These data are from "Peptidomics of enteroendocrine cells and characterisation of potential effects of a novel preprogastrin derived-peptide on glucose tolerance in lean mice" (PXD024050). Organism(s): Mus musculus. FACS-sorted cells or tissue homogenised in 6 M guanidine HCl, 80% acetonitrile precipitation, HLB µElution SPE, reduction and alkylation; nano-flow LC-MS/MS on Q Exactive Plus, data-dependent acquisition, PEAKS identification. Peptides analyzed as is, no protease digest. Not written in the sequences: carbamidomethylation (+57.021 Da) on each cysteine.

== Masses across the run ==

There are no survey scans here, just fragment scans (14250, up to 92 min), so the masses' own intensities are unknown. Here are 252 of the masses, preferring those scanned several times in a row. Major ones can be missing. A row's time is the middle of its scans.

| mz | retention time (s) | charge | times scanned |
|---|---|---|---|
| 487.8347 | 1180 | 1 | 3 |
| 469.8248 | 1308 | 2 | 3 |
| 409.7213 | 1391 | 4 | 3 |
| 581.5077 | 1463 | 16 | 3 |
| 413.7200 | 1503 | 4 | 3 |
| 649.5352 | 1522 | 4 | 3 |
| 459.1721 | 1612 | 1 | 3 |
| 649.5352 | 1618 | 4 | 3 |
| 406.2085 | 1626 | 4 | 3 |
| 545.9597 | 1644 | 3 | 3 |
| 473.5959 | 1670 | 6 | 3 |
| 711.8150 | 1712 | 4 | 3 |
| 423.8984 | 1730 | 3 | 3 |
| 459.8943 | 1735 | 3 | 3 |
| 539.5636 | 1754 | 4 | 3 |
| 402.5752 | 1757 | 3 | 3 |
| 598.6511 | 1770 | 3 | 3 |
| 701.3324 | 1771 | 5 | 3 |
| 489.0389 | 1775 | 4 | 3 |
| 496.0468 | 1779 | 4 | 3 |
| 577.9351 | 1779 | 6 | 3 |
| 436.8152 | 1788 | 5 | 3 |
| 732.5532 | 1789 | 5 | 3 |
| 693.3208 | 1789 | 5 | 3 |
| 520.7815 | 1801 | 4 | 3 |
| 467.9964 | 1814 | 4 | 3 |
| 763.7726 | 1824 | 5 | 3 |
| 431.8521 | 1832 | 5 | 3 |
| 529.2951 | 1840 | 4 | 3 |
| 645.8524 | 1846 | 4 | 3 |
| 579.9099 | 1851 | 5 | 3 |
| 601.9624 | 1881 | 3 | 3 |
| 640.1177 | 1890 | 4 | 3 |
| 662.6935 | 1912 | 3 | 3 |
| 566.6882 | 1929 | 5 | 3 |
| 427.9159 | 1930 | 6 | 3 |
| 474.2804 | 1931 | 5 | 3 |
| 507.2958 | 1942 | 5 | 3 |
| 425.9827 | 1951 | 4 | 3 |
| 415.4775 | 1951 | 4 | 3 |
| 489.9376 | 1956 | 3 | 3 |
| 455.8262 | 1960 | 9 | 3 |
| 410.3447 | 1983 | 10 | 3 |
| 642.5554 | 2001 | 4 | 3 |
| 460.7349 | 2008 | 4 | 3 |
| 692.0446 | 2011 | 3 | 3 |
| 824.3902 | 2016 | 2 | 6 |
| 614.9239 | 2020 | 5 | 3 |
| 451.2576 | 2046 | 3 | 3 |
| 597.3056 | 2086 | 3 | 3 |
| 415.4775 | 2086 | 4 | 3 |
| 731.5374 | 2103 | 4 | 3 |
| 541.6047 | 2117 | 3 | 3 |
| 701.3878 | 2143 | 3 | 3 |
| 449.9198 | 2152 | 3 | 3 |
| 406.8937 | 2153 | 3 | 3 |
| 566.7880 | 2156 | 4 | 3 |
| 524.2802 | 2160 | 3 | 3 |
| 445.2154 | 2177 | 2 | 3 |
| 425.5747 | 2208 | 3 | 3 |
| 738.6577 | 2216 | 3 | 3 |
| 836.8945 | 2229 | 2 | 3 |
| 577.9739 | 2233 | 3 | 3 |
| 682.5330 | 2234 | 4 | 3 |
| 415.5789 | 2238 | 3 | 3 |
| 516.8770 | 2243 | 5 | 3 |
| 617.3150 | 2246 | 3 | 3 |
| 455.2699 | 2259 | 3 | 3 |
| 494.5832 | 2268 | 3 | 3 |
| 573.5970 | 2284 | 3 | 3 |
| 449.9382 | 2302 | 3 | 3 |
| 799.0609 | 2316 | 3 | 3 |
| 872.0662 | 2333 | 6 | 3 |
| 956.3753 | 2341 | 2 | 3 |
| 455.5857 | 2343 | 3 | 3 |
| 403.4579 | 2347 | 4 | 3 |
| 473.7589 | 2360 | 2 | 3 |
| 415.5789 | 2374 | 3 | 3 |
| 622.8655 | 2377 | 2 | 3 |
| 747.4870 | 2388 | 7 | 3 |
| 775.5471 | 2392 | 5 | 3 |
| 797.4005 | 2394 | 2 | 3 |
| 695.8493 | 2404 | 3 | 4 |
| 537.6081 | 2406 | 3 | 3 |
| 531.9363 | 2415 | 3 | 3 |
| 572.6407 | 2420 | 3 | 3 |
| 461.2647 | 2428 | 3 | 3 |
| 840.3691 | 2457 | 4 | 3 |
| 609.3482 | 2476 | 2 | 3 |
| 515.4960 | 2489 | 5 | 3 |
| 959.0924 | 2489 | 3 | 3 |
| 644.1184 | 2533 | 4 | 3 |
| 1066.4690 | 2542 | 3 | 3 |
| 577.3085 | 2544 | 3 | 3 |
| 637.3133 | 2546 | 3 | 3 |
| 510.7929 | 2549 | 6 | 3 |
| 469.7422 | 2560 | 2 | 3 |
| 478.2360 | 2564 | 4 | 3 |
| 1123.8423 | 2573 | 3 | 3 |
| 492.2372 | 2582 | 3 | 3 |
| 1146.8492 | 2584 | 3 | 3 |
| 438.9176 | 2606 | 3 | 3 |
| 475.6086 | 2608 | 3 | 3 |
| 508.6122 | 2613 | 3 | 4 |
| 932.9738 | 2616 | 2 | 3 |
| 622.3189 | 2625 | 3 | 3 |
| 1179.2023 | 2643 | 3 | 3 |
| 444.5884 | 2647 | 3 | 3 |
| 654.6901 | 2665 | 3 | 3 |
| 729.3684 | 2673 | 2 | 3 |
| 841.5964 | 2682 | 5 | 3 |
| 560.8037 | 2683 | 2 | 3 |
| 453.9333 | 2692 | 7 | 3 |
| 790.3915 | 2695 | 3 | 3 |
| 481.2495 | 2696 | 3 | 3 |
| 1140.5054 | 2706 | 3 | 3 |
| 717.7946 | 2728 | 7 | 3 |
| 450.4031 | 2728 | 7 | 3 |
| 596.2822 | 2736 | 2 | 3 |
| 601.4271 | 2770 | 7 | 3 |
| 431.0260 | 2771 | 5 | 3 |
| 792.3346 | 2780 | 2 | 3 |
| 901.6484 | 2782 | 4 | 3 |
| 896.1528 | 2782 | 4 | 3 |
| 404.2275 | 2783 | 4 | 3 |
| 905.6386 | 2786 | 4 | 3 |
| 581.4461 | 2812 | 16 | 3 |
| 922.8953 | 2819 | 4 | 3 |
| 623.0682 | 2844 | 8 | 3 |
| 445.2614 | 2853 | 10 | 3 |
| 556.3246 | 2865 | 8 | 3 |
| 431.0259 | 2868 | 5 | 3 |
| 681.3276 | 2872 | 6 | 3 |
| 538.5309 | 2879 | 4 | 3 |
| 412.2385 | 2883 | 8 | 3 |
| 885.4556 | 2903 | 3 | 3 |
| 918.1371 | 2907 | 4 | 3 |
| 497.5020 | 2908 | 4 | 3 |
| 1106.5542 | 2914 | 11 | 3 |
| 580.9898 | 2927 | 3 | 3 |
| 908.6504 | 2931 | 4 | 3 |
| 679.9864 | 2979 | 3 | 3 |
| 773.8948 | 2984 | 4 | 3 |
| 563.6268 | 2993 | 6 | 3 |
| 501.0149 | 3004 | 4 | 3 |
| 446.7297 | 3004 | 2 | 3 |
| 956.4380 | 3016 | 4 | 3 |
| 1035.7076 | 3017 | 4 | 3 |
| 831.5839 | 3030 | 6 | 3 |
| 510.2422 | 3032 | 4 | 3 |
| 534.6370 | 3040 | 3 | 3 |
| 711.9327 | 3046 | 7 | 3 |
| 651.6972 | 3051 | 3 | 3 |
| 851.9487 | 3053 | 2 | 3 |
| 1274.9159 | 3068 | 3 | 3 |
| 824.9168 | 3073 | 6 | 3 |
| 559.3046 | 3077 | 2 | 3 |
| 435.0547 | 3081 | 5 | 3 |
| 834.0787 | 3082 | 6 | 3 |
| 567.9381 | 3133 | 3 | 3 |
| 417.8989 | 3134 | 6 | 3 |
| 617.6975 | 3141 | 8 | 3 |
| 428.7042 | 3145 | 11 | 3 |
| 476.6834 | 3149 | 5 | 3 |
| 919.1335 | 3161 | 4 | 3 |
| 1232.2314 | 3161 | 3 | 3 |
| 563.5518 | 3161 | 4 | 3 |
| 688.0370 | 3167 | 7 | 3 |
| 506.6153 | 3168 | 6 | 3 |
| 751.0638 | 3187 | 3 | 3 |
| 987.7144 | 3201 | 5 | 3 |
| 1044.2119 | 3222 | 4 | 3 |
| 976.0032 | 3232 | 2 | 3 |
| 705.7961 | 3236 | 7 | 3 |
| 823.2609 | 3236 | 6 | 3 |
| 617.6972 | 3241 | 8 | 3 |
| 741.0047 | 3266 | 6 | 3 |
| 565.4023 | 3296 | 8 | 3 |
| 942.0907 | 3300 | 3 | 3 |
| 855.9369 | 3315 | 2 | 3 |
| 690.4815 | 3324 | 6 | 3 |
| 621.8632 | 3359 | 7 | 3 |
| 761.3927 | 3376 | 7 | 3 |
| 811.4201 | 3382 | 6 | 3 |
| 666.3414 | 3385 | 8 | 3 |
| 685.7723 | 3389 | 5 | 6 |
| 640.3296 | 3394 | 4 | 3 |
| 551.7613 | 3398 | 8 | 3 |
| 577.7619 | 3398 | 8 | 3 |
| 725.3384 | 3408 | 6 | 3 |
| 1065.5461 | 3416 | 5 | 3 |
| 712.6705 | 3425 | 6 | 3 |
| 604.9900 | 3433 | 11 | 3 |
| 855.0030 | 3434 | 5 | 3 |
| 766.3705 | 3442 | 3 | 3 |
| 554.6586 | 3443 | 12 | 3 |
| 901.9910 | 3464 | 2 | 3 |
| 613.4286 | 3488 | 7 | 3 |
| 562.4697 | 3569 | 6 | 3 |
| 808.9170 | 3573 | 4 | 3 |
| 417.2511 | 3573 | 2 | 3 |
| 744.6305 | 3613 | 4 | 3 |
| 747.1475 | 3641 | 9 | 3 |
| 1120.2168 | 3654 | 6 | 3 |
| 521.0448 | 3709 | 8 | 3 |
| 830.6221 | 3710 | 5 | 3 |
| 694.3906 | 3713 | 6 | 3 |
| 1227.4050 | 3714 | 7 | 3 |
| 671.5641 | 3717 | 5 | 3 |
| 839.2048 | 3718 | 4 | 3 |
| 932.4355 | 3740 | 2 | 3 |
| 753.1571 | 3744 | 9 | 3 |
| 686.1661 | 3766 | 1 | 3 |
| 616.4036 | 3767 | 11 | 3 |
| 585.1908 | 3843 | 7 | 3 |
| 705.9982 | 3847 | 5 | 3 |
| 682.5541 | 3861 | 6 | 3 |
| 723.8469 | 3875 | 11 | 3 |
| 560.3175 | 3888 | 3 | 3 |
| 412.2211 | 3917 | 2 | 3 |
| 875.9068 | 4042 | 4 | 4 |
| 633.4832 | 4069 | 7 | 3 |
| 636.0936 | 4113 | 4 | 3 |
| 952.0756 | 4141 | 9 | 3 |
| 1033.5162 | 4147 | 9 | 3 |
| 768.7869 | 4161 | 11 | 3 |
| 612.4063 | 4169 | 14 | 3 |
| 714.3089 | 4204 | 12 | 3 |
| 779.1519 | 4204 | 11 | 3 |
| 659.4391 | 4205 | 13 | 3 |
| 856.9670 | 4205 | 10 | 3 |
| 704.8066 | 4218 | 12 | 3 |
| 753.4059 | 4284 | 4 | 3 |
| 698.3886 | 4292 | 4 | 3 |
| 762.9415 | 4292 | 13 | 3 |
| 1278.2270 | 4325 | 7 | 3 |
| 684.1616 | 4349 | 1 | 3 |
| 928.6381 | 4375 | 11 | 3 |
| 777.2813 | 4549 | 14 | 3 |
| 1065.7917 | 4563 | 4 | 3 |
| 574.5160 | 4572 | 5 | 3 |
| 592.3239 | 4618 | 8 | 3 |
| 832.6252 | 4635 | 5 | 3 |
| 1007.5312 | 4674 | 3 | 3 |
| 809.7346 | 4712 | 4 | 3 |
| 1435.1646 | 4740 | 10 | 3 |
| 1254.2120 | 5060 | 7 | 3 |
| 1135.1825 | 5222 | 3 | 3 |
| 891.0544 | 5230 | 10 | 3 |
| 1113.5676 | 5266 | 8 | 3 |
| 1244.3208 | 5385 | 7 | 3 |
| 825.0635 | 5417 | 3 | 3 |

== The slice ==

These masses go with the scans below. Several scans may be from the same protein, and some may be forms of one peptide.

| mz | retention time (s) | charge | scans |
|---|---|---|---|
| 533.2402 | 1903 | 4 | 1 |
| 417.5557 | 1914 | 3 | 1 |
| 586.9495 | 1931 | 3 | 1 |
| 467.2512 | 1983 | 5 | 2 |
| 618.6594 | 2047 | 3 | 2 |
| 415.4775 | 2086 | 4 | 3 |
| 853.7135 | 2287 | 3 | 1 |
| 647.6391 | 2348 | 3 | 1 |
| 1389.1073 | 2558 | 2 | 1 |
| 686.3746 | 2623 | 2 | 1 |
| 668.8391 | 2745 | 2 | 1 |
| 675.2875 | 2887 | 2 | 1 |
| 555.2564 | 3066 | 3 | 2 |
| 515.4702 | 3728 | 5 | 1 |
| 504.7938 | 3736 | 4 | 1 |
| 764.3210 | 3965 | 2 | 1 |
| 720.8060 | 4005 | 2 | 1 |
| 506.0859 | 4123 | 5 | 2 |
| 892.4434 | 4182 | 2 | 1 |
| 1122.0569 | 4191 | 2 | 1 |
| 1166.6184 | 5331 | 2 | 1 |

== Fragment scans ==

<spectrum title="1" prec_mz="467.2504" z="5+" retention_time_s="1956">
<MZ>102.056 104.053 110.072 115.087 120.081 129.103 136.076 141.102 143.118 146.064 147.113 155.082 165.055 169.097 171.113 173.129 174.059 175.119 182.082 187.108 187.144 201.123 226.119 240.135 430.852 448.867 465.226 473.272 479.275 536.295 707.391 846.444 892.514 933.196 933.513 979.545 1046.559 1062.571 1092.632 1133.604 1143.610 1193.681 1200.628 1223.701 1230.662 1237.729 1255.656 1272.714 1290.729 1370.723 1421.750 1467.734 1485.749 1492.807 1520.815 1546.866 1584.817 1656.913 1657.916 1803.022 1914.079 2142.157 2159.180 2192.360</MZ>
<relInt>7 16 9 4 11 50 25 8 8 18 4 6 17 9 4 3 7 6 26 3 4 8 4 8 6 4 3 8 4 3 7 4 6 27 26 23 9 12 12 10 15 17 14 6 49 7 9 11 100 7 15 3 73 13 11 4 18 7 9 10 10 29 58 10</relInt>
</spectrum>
Matched peaks:
104.053  Imm-M
120.081  Imm-F
146.064  a1+
174.059  b1+
175.119  y1+
892.514  y7+
979.545  y8+
1092.632  y9+
1193.681  y10+
1272.714  y11-H2O+
1290.729  y11+
1657.916  y14-NH3+
1803.022  y15+
1914.079  y16-NH3+
2142.157  y18-NH3+
2159.180  y18+
ID: [Acetyl]-MNNQKQQKPTLSGQRFKTR (confidence 0.99)
From: eIF5-mimic protein 2 (Bzw1, Q9CQC6)

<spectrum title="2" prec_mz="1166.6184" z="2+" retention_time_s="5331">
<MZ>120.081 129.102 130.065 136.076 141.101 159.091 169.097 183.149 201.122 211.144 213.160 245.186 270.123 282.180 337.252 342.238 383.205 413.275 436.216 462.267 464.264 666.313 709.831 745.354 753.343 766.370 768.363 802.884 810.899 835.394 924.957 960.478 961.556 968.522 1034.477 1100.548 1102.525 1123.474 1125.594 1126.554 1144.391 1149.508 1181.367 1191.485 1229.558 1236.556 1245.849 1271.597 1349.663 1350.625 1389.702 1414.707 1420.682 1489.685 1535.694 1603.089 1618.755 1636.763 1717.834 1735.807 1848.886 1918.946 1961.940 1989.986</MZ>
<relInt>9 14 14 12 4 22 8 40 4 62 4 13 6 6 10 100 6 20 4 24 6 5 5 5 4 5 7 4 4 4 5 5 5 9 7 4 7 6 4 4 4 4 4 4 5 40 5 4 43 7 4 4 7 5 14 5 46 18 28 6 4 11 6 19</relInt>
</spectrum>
Matched peaks:
120.081  Imm-F
141.101  internal AP-CO
159.091  Imm-W
169.097  internal AP
183.149  internal PL-CO
201.122  b2+
211.144  internal PL
213.160  internal VL
245.186  y2+
282.180  internal APL
342.238  y3+
413.275  y4+
666.313  b12-H2O++
768.363  b13++
835.394  b7+
924.957  b16++
960.478  b17++
1034.477  b9+
1236.556  b11+
1349.663  b12+
1535.694  b13+
1618.755  b14-H2O+
1636.763  b14+
1717.834  b15-H2O+
1735.807  b15+
1848.886  b16+
ID: LSFDESRAQMALWTVLAAPLL (confidence 0.99)
From: Alpha-N-acetylgalactosaminidase (Naga, Q9QWR8)

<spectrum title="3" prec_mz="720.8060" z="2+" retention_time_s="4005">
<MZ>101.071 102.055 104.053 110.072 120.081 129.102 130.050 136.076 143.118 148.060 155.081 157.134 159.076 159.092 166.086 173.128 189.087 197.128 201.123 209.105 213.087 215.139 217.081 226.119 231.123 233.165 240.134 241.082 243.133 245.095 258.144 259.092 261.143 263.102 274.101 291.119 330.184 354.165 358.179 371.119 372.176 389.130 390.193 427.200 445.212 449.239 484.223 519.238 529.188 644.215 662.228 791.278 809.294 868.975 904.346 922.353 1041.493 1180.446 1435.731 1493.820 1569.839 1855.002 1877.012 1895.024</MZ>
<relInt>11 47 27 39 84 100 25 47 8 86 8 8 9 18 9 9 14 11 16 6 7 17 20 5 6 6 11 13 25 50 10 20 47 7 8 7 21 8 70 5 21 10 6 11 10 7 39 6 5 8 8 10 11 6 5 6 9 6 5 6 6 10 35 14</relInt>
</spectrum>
Matched peaks:
102.055  Imm-E
120.081  Imm-F
130.050  y1-H2O+
148.060  y1+
189.087  a2+
217.081  b2+
243.133  y2-H2O+
261.143  y2+
274.101  b3+
371.119  b4-H2O+
372.176  y3-H2O+
389.130  b4+
390.193  y3+
519.238  y4+
529.188  b6-H2O+
644.215  b7-H2O+
662.228  b7+
791.278  b8-H2O+
809.294  b8+
1180.446  b11+
ID: SEGDSADFLEELE (confidence 0.99)
From: VIP peptides (Vip, P32648)

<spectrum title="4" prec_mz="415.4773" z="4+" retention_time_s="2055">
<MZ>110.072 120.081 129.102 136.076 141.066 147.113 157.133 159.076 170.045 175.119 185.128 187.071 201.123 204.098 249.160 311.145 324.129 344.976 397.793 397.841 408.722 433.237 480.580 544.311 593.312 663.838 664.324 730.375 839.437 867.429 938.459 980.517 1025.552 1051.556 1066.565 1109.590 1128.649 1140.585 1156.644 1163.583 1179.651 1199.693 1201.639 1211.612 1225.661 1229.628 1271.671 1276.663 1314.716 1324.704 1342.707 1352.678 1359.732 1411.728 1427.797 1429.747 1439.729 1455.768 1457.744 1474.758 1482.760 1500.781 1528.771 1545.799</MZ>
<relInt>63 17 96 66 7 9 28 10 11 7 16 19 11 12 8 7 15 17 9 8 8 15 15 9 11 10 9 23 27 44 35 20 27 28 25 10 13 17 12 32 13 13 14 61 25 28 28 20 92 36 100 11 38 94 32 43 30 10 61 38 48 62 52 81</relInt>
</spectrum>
Matched peaks:
110.072  Imm-H
136.076  Imm-Y
157.133  a2+
185.128  b2+
187.071  y2-NH3+
204.098  y2+
324.129  internal ADH
408.722  y7++
544.311  internal HIRH
980.517  b8+
1051.556  b9+
1109.590  y9+
1179.651  b10+
1314.716  a11+
1324.704  b11-H2O+
1342.707  b11+
1359.732  y11+
1427.797  a12+
1455.768  b12+
1457.744  y12-NH3+
1474.758  y12+
1528.771  y13-NH3+
1545.799  y13+
ID: IADHIRHHAKYLNA (confidence 0.99)
From: S-formylglutathione hydrolase (Esd, Q9R0P3)

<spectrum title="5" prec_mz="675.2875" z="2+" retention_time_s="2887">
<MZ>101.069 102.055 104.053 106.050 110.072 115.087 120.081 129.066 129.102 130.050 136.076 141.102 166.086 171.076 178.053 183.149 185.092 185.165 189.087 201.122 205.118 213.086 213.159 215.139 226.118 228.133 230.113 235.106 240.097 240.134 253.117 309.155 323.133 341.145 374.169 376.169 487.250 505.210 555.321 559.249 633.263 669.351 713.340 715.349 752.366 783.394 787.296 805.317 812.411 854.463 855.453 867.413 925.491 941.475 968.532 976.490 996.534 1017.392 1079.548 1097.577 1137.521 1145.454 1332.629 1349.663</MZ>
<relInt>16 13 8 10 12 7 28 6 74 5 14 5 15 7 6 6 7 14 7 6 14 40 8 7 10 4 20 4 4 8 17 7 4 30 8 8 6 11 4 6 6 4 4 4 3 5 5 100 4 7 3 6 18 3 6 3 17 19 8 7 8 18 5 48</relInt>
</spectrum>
Matched peaks:
102.055  Imm-E
104.053  Imm-M
106.050  y1+
120.081  Imm-F
205.118  y2+
341.145  internal PDQ
374.169  internal PFE
376.169  b3+
505.210  b4+
559.249  internal PFEGAG
633.263  b6+
787.296  b8-H2O+
805.317  b8+
1017.392  b10+
1145.454  b11+
ID: MPFEGAGDPDQVS (confidence 0.99)
From: VIP peptides (Vip, P32648)

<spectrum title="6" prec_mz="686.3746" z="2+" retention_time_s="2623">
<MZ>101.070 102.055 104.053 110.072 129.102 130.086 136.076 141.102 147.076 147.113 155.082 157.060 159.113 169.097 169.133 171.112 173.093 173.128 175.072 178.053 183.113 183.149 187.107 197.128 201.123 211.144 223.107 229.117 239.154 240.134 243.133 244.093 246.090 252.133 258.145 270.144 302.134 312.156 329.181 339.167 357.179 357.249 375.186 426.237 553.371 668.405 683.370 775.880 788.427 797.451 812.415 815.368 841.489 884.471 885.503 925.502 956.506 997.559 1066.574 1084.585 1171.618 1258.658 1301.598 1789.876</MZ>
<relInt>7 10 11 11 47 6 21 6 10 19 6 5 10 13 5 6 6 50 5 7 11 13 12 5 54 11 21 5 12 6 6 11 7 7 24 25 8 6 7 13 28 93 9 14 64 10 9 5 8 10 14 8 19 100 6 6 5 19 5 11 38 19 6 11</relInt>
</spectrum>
Matched peaks:
102.055  Imm-E
129.102  y1-H2O+
130.086  y1-NH3+
147.076  internal SS-CO
147.113  y1+
157.060  internal SS-H2O
169.133  internal PV-CO
173.128  a2+
175.072  internal SS
183.113  b2-H2O+
183.149  internal PI-CO
197.128  internal PV
201.123  b2+
211.144  internal PI
270.144  b3-H2O+
312.156  internal DPV
357.179  b4-H2O+
357.249  y3+
375.186  b4+
553.371  y5+
668.405  y6+
884.471  y8+
997.559  y9+
1066.574  y10-H2O+
1084.585  y10+
1171.618  y11+
1258.658  y12+
ID: ISSSISEDPVPIK (confidence 0.99)
From: VIP peptides (Vip, P32648)
Probably mixed in: SLMNLEEKPAPAA (2+, m/z 685.85): y3+ 258.145, y4+ 329.181, y5+ 426.237, y7+ 683.370, y8+ 812.415, y9+ 925.502

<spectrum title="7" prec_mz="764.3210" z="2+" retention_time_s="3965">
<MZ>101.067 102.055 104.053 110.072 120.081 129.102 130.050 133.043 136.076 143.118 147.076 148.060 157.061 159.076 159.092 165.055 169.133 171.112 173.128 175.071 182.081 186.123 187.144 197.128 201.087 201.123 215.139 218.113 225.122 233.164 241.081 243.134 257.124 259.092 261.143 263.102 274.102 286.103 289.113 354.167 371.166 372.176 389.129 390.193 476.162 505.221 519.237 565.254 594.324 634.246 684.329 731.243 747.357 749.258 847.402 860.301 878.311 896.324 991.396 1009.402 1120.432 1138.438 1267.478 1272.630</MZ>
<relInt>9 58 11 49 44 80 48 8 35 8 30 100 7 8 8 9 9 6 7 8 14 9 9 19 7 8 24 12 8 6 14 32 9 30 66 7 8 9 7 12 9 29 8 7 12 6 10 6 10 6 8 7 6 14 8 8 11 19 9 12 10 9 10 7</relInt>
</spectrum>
Compared with scan 3, this peptide measures about 87.03 Da heavier. Shared peaks include scan 3's y1+, y2+, y3+ and y4+. Shifted by that mass: scan 3's b4+ to 476.162 (b5+ here), b7+ to 749.258 (b8+ here), b8+ to 896.324 (b9+ here), b11+ to 1267.478 (b12+ here).
Matched peaks:
102.055  Imm-E
120.081  Imm-F
130.050  y1-H2O+
147.076  a2+
148.060  y1+
157.061  b2-H2O+
159.076  internal SA
175.071  b2+
241.081  internal EE-H2O
243.134  y2-H2O+
259.092  internal EE
261.143  y2+
263.102  internal DF
274.102  internal SEG
286.103  b3-H2O+
372.176  y3-H2O+
389.129  internal SEGD
390.193  y3+
476.162  b5+
519.237  y4+
731.243  b8-H2O+
749.258  b8+
878.311  b9-H2O+
896.324  b9+
991.396  b10-H2O+
1009.402  b10+
1120.432  b11-H2O+
1138.438  b11+
1267.478  b12+
ID: SSEGDSADFLEELE (confidence 0.99)
From: VIP peptides (Vip, P32648)

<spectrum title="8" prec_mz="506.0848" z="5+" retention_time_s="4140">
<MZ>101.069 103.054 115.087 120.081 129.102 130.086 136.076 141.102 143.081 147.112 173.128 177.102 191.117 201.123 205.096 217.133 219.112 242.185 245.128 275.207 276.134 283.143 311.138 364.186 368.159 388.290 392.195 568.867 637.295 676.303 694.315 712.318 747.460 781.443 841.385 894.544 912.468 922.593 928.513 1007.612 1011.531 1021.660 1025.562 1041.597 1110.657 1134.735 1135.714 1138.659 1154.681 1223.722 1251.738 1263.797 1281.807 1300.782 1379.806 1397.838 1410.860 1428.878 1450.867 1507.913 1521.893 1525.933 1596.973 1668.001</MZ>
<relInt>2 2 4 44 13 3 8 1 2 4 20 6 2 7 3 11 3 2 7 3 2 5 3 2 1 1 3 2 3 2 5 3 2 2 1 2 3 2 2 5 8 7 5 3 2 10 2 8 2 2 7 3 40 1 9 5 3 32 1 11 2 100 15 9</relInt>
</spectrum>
Matched peaks:
115.087  internal AA-CO
120.081  Imm-F
129.102  y1-H2O+
130.086  y1-NH3+
136.076  Imm-Y
143.081  internal AA
147.112  y1+
173.128  a2+
177.102  internal FG-CO
191.117  internal FA-CO
201.123  b2+
205.096  internal FG
217.133  internal PF-CO
219.112  internal FA
242.185  internal LK
245.128  internal PF
275.207  y2+
276.134  internal GFA
283.143  internal YF-CO
311.138  internal YF
364.186  b3+
368.159  internal YFG
388.290  y3+
392.195  internal PFF
637.295  b6-H2O+
694.315  b7-H2O+
841.385  b8-H2O+
922.593  y7+
1021.660  y8+
1134.735  y9+
1281.807  y10+
1428.878  y11+
1525.933  y12+
1596.973  y13+
1668.001  y14+
ID: TVYFGSGFAAPFFIVRHQLLKK (confidence 0.99)
From: Cytochrome c oxidase subunit 7C, mitochondrial (Cox7c, P17665)

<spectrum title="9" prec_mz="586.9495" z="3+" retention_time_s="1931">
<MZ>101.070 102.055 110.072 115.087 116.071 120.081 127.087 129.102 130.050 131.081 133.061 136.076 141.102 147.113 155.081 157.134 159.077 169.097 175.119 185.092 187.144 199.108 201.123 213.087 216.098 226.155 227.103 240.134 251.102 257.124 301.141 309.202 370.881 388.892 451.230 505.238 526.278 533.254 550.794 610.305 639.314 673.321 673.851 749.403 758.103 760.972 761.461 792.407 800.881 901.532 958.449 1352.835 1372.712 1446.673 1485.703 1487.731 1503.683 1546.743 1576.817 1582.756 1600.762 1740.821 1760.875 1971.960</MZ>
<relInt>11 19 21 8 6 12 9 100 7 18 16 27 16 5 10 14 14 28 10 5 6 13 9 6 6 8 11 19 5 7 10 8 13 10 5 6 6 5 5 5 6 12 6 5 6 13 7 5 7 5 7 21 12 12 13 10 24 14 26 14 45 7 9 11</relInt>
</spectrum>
Matched peaks:
131.081  a2+
136.076  Imm-Y
159.077  b2+
216.098  internal GTG
673.321  y12++
800.881  y15++
958.449  y7+
1446.673  y13+
1485.703  y14-H2O+
1503.683  y14+
1582.756  y15-H2O+
1600.762  y15+
ID: TGPGTGTGTAYDRKDYV (confidence 0.90)
From: Claudin-3 (Cldn3, Q9Z0G9)

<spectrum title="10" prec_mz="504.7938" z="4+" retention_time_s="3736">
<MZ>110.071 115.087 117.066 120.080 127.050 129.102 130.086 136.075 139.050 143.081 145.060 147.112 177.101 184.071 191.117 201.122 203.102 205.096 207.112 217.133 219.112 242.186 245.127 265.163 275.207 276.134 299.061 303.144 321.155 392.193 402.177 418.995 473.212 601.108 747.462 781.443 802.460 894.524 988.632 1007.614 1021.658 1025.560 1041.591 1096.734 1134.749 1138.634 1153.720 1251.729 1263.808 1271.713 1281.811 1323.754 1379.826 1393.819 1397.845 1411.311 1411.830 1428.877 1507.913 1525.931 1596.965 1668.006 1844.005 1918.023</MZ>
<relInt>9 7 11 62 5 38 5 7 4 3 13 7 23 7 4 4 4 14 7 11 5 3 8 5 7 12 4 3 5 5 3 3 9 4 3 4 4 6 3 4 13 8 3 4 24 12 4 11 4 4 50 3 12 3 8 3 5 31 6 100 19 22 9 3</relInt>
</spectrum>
Compared with scan 8, the neutral mass is about 510.24 Da lighter. The peaks in common include that scan's y2+, y8+, y9+, y10+, y11+, y12+, y13+ and y14+.
Matched peaks:
110.071  Imm-H
115.087  internal AA-CO
117.066  a2+
120.080  Imm-F
127.050  b2-H2O+
129.102  y1-H2O+
130.086  y1-NH3+
143.081  internal AA
145.060  b2+
147.112  y1+
177.101  internal GF-CO
184.071  b3-H2O+
191.117  internal FA-CO
205.096  internal GF
217.133  internal PF-CO
219.112  internal FA
242.186  internal LK
245.127  internal PF
275.207  y2+
276.134  internal GFA
392.193  internal PFF
402.177  b5-H2O+
473.212  b6-H2O+
1021.658  y8+
1134.749  y9+
1281.811  y10+
1428.877  y11+
1525.931  y12+
1596.965  y13+
1668.006  y14+
ID: GSGFAAPFFIVRHQLLKK (confidence 0.99)
From: Cytochrome c oxidase subunit 7C, mitochondrial (Cox7c, P17665)

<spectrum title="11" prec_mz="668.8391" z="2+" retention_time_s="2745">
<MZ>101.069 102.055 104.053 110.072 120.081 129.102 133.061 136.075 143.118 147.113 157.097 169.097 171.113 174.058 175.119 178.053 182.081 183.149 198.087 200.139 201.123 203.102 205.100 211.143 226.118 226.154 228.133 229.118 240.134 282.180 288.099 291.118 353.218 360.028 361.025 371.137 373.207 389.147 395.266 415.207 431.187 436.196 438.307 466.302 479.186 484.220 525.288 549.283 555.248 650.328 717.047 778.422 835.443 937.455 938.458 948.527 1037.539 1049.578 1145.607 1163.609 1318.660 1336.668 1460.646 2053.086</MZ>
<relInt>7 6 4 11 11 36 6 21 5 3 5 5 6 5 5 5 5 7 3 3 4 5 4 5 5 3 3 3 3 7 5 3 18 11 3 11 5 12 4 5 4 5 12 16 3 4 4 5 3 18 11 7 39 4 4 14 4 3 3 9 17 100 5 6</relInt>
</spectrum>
Matched peaks:
104.053  Imm-M
174.058  b1+
175.119  y1+
288.099  b2+
371.137  b3-H2O+
389.147  b3+
436.196  y3+
484.220  b4-H2O+
525.288  y9++
549.283  y4+
650.328  y5+
778.422  y6+
835.443  y7+
948.527  y8+
1049.578  y9+
1145.607  y10-H2O+
1163.609  y10+
1336.668  precursor+
ID: [Acetyl]-MNTLGKTITCR (confidence 0.99)
From: Alcohol dehydrogenase 6A (class V) (Adh6a, E9Q5Z6)

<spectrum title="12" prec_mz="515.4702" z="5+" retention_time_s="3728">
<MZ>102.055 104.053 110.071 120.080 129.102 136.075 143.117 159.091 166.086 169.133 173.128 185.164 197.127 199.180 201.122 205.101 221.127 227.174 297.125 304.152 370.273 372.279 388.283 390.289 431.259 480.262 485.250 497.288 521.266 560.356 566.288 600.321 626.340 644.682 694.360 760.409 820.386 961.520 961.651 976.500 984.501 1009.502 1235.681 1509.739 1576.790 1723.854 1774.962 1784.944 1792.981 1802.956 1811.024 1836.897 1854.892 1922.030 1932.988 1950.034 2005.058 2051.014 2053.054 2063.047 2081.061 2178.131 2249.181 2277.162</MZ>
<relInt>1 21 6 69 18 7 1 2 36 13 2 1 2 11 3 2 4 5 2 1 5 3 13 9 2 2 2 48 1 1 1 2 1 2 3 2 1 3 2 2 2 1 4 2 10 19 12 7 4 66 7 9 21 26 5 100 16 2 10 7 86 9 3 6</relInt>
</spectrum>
Matched peaks:
102.055  Imm-E
104.053  Imm-M
110.071  Imm-H
120.080  Imm-F
166.086  y1+
169.133  internal PV-CO
173.128  internal LS-CO
197.127  internal PV
199.180  a2+
201.122  internal LS
227.174  b2+
297.125  y2+
694.360  b18+++
1235.681  b11+
1774.962  a16+
1784.944  b16-H2O+
1802.956  b16+
1922.030  a17+
1932.988  b17-NH3+
1950.034  b17+
2063.047  b18-H2O+
2081.061  b18+
2178.131  b19+
2249.181  a20+
2277.162  b20+
ID: ILSKEEGGRHKPFVSHFMPVMF (confidence 0.90)
From: Elongation factor Tu, mitochondrial (Tufm, Q8BFR5)

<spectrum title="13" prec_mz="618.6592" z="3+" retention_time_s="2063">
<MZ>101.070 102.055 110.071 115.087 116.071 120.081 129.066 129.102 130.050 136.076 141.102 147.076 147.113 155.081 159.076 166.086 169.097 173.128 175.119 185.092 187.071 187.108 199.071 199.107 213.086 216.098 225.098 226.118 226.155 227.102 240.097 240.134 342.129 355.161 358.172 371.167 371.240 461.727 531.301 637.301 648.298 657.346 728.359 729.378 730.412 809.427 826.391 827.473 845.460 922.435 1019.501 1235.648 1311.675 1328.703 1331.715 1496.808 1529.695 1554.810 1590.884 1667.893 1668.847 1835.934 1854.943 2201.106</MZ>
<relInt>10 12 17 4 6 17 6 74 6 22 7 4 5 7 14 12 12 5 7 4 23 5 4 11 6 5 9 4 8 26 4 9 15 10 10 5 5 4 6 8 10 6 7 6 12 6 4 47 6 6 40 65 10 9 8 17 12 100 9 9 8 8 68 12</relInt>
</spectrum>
Matched peaks:
101.070  Imm-Q
102.055  Imm-E
116.071  y2-NH3++
129.102  y1-H2O+
147.113  y1+
159.076  a2+
187.071  b2+
355.161  internal PEQ
729.378  y14++
730.412  y7+
827.473  y8+
1311.675  y13-NH3+
1328.703  y13+
1554.810  y15+
1667.893  y16+
ID: DALPEQSSAKPPAVTNTK (confidence 0.90)
From: MAPK-interacting and spindle-stabilizing protein-like (Mapk1ip1l, Q8BH93)

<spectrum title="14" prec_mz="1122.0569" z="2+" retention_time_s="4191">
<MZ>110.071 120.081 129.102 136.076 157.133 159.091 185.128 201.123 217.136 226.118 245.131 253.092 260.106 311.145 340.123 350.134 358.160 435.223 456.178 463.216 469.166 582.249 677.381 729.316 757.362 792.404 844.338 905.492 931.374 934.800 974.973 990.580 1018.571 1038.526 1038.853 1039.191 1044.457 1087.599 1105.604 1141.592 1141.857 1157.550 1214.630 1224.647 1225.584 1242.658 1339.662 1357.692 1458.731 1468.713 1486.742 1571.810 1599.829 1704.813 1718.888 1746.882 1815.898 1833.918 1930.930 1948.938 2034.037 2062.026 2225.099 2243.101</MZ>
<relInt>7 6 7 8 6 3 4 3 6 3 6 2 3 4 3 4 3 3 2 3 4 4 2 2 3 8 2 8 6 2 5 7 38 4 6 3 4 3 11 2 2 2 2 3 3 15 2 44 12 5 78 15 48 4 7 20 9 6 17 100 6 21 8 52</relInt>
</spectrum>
Matched peaks:
110.071  Imm-H
120.081  Imm-F
136.076  Imm-Y
201.123  internal IS
217.136  a2+
245.131  b2+
253.092  internal HD
340.123  internal SHD
350.134  internal FSD
358.160  internal DEL
463.216  internal LFSD
469.166  internal SHDE
677.381  b5+
792.404  b6+
905.492  b7+
974.973  b16++
990.580  a8+
1018.571  b8+
1087.599  b9-H2O+
1105.604  b9+
1224.647  b10-H2O+
1242.658  b10+
1357.692  b11+
1458.731  a12+
1468.713  b12-H2O+
1486.742  b12+
1571.810  a13+
1599.829  b13+
1704.813  y14-H2O+
1718.888  a14+
1746.882  b14+
1815.898  b15-H2O+
1833.918  b15+
1930.930  b16-H2O+
1948.938  b16+
2034.037  a17+
2062.026  b17+
2243.101  precursor+
ID: MIIYRDLISHDELFSDIY (confidence 0.99)
From: Translationally-controlled tumor protein (Tpt1, P63028)

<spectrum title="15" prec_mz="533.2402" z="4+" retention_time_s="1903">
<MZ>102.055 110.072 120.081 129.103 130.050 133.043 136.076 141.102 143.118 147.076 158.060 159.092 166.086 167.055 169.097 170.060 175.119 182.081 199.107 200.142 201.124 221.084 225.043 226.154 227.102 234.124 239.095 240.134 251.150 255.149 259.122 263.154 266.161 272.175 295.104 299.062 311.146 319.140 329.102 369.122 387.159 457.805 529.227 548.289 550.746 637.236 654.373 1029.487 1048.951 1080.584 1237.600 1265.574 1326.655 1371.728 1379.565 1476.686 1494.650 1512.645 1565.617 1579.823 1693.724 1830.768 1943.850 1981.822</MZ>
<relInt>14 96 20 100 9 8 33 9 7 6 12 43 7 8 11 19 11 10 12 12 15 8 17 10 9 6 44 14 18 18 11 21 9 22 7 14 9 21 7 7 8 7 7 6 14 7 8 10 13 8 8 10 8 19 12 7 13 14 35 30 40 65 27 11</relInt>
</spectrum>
Matched peaks:
102.055  Imm-E
110.072  Imm-H
133.043  Imm-C(cam)
136.076  Imm-Y
159.092  Imm-W
182.081  y1+
272.175  a2+
319.140  y2+
548.289  b4-NH3+
637.236  y5+
1265.574  b10-NH3+
1379.565  y11+
1476.686  b12-NH3+
1565.617  y13+
1693.724  y14+
1830.768  y15+
1943.850  y16+
ID: WLHKGESQRCPNCGTHY (confidence 0.99)
From: Cytochrome c oxidase subunit 5B, mitochondrial (Cox5b, P19536)

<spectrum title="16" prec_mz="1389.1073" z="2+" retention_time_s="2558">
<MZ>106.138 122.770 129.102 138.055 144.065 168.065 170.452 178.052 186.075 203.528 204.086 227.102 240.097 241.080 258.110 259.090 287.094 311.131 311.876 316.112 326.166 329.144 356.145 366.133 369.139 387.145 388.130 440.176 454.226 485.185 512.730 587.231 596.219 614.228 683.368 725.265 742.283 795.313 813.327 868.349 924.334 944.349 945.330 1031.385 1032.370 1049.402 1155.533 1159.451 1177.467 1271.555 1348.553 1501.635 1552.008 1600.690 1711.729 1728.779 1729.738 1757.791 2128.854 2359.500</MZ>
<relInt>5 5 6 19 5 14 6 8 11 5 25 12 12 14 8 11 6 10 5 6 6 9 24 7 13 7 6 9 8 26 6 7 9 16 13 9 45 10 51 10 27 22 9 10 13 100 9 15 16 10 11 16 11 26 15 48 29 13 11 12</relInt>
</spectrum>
Matched peaks:
311.131  internal EQA-H2O
326.166  b3+
329.144  internal EQA
356.145  internal PEE
369.139  internal EEQ-H2O
387.145  internal EEQ
388.130  internal EEE
454.226  b4+
485.185  internal PEEE
614.228  internal PEEEE
683.368  b6+
742.283  internal PEEEEQ
1031.385  y9-H2O+
1032.370  y9-NH3+
1049.402  y9+
1159.451  y10-H2O+
1177.467  y10+
1271.555  b11+
1728.779  b15+
ID: DPIQKTDEETNTEVQPEEEEQAMS (confidence 0.90)
From: Defensin, alpha, 40 (Defa40, L7N231)

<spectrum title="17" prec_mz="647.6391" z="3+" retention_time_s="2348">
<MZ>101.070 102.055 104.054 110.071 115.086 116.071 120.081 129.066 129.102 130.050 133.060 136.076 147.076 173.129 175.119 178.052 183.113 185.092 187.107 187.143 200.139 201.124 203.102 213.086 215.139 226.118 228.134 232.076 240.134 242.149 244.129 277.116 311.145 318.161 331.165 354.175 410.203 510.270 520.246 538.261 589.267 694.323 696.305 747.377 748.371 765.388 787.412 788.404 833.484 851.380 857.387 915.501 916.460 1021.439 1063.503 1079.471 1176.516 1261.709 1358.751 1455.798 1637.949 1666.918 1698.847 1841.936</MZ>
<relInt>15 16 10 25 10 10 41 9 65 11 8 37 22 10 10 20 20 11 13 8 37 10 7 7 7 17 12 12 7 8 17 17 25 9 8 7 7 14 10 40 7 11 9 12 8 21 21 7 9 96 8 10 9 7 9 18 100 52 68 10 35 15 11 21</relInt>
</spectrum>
Matched peaks:
101.070  a1+
104.054  Imm-M
110.071  Imm-H
136.076  Imm-Y
200.139  a2+
226.118  internal GPA
228.134  b2+
410.203  internal PSGPA
747.377  b9-H2O+
765.388  b9+
851.380  y8+
857.387  y18++
1079.471  y10+
1176.516  y11+
ID: QVPSGPAGAPPMPGGPHSYH (confidence 0.60)
From: MAPK-interacting and spindle-stabilizing protein-like (Mapk1ip1l, Q8BH93), if the peptide is right

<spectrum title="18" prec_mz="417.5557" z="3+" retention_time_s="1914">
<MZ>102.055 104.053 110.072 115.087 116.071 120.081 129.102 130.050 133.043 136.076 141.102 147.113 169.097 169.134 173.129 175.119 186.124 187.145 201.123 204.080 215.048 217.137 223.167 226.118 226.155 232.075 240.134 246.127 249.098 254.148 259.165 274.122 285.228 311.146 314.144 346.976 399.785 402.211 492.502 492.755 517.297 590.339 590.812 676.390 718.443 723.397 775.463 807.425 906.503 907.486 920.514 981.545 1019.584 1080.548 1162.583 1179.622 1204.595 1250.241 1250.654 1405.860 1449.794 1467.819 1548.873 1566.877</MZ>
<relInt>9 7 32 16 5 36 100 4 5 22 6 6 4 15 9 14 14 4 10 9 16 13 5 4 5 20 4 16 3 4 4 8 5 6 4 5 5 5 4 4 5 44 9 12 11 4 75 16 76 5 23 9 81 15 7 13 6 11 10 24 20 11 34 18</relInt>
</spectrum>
Matched peaks:
104.053  Imm-M
133.043  Imm-C(cam)
204.080  a2+
232.075  b2+
590.339  y5+
718.443  y6+
775.463  y7+
906.503  y8+
1019.584  y9+
1162.583  y10-NH3+
1179.622  y10+
1250.654  precursor+
ID: ACLMGKGMKRV (confidence 0.99)
From: Plastin-2 (Lcp1, Q61233)

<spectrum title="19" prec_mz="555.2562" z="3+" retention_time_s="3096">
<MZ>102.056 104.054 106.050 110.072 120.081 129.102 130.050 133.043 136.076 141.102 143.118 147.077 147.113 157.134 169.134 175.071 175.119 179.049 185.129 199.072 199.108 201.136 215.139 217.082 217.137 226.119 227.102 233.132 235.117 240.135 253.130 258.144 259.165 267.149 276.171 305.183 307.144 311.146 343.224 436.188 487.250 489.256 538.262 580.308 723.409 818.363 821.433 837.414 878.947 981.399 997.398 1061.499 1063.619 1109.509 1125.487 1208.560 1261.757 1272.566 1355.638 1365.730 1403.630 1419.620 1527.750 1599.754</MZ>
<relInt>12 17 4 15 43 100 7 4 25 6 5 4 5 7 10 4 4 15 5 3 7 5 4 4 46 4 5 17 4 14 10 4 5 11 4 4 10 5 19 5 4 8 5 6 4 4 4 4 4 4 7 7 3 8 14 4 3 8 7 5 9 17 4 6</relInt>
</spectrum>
Matched peaks:
102.056  Imm-E
104.054  Imm-M
120.081  Imm-F
133.043  Imm-C(cam)
179.049  y1+
217.137  a2+
307.144  y2+
436.188  y3+
997.398  y8+
1061.499  y9-CH4SO+
1125.487  y9+
1208.560  y10-CH4SO+
1272.566  y10+
1355.638  y11-CH4SO+
1419.620  y11+
ID: MIFFKDGLEM[Oxidation]EKC (confidence 0.99)
From: Translationally-controlled tumor protein (Tpt1, P63028)

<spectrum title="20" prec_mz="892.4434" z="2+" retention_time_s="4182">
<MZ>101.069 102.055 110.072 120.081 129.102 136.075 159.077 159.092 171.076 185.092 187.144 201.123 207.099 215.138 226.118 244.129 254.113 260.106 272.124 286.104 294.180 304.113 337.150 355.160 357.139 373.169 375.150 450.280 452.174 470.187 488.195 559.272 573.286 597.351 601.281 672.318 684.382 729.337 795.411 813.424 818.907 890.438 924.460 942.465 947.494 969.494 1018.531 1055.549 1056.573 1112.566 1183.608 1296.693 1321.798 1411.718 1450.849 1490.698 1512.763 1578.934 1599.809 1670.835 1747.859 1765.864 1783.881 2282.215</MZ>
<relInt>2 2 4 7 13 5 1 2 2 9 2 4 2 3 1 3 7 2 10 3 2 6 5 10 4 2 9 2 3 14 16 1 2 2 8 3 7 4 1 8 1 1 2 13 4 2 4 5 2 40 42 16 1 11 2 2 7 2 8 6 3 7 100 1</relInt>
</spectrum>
Matched peaks:
102.055  Imm-E
120.081  Imm-F
159.077  internal AS
185.092  b2+
244.129  a3+
254.113  b3-H2O+
272.124  b3+
286.104  internal STD-H2O
294.180  y2+
304.113  internal STD
355.160  b4-H2O+
373.169  b4+
375.150  internal ASTD
450.280  y3+
470.187  b5-H2O+
488.195  b5+
573.286  a6+
597.351  y4+
601.281  b6+
672.318  b7+
684.382  y5+
729.337  b8+
795.411  y6-H2O+
813.424  y6+
924.460  y7-H2O+
942.465  y7+
1055.549  y8+
1112.566  y9+
1183.608  y10+
1296.693  y11+
1411.718  y12+
1490.698  b14+
1512.763  y13+
1599.809  y14+
1670.835  y15+
1783.881  precursor+
ID: [Acetyl]-AASTDIAGLEESFRKF (confidence 0.99)
From: Tubulin polymerization-promoting protein family member 3 (Tppp3, Q9CRB6)

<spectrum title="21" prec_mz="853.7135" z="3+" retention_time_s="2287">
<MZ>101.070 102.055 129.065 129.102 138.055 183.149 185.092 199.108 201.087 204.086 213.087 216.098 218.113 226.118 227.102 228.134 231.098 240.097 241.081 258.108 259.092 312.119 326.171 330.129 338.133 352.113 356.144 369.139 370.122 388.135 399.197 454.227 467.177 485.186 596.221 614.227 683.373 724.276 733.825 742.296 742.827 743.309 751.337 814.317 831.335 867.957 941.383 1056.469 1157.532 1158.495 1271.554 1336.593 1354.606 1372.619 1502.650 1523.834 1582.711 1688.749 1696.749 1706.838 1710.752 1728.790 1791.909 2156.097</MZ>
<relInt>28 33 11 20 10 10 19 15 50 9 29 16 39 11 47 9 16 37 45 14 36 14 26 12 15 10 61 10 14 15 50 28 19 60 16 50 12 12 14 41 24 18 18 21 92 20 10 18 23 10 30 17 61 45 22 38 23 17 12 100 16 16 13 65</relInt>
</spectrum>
Compared with scan 16, this peptide measures about 218.08 Da lighter. Recurring here: that scan's b3+, b4+, b6+ and b15+. Shifted by that mass: scan 16's y9+ to 831.335 (y7+ here).
Matched peaks:
101.070  Imm-Q
102.055  Imm-E
185.092  a2+
201.087  y2-NH3+
213.087  b2+
218.113  y2+
326.171  b3+
330.129  y3-NH3+
338.133  internal PEE-H2O
356.144  internal PEE
370.122  internal EEE-H2O
388.135  internal EEE
454.227  b4+
485.186  internal PEEE
614.227  internal PEEEE
683.373  b6+
742.827  b13-NH3++
751.337  b13++
814.317  y7-NH3+
831.335  y7+
941.383  y8-H2O+
1157.532  b10+
1354.606  b12-H2O+
1372.619  b12+
1582.711  b14-H2O+
1728.790  b15+
ID: DPIQKTDEETNTEVQPEEEEQA (confidence 0.99)
From: Defensin, alpha, 40 (Defa40, L7N231)

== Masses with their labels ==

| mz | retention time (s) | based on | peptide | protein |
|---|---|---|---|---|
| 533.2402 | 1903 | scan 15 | WLHKGESQRCPNCGTHY | Cox5b |
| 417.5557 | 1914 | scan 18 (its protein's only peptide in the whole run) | ACLMGKGMKRV | Lcp1 (rests on one peptide) |
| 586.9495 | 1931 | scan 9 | TGPGTGTGTAYDRKDYV | Cldn3 |
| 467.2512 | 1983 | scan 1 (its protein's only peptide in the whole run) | [Acetyl]-MNNQKQQKPTLSGQRFKTR | Bzw1 (rests on one peptide) |
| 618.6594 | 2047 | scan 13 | DALPEQSSAKPPAVTNTK | Mapk1ip1l |
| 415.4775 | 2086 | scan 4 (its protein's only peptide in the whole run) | IADHIRHHAKYLNA | Esd (rests on one peptide) |
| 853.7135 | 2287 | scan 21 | DPIQKTDEETNTEVQPEEEEQA | Defa40 |
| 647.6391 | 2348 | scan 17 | QVPSGPAGAPPMPGGPHSYH (uncertain) | Mapk1ip1l, if the peptide is right |
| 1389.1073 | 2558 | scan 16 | DPIQKTDEETNTEVQPEEEEQAMS | Defa40 |
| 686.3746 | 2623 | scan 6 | ISSSISEDPVPIK | Vip |
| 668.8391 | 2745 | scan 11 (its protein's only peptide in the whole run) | [Acetyl]-MNTLGKTITCR | Adh6a (rests on one peptide) |
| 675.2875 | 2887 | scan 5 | MPFEGAGDPDQVS | Vip |
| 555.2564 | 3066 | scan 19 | MIFFKDGLEM[Oxidation]EKC | Tpt1 |
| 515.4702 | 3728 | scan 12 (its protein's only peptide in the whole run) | ILSKEEGGRHKPFVSHFMPVMF | Tufm (rests on one peptide) |
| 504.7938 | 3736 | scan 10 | GSGFAAPFFIVRHQLLKK | Cox7c |
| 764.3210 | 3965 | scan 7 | SSEGDSADFLEELE | Vip |
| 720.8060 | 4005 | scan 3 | SEGDSADFLEELE | Vip |
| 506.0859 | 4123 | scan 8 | TVYFGSGFAAPFFIVRHQLLKK | Cox7c |
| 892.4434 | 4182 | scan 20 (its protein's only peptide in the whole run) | [Acetyl]-AASTDIAGLEESFRKF | Tppp3 (rests on one peptide) |
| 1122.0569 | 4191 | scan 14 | MIIYRDLISHDELFSDIY | Tpt1 |
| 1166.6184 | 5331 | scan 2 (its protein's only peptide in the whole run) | LSFDESRAQMALWTVLAAPLL | Naga (rests on one peptide) |

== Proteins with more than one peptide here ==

- Scans 3, 5, 6 and 7: 4 peptides of VIP peptides (Vip, P32648). These scans cover residues 41-53, 111-123 and 156-169 of its 170 residues.
- Scans 8 and 10: 2 peptides of Cytochrome c oxidase subunit 7C, mitochondrial (Cox7c, P17665). These scans cover residues 42-63 of its 63 residues.
- Scans 14 and 19: 2 peptides of Translationally-controlled tumor protein (Tpt1, P63028). These scans cover residues 1-18 and 160-172 of its 172 residues.
- Scans 16 and 21: 2 peptides of Defensin, alpha, 40 (Defa40, L7N231). These scans cover residues 20-43 of its 93 residues.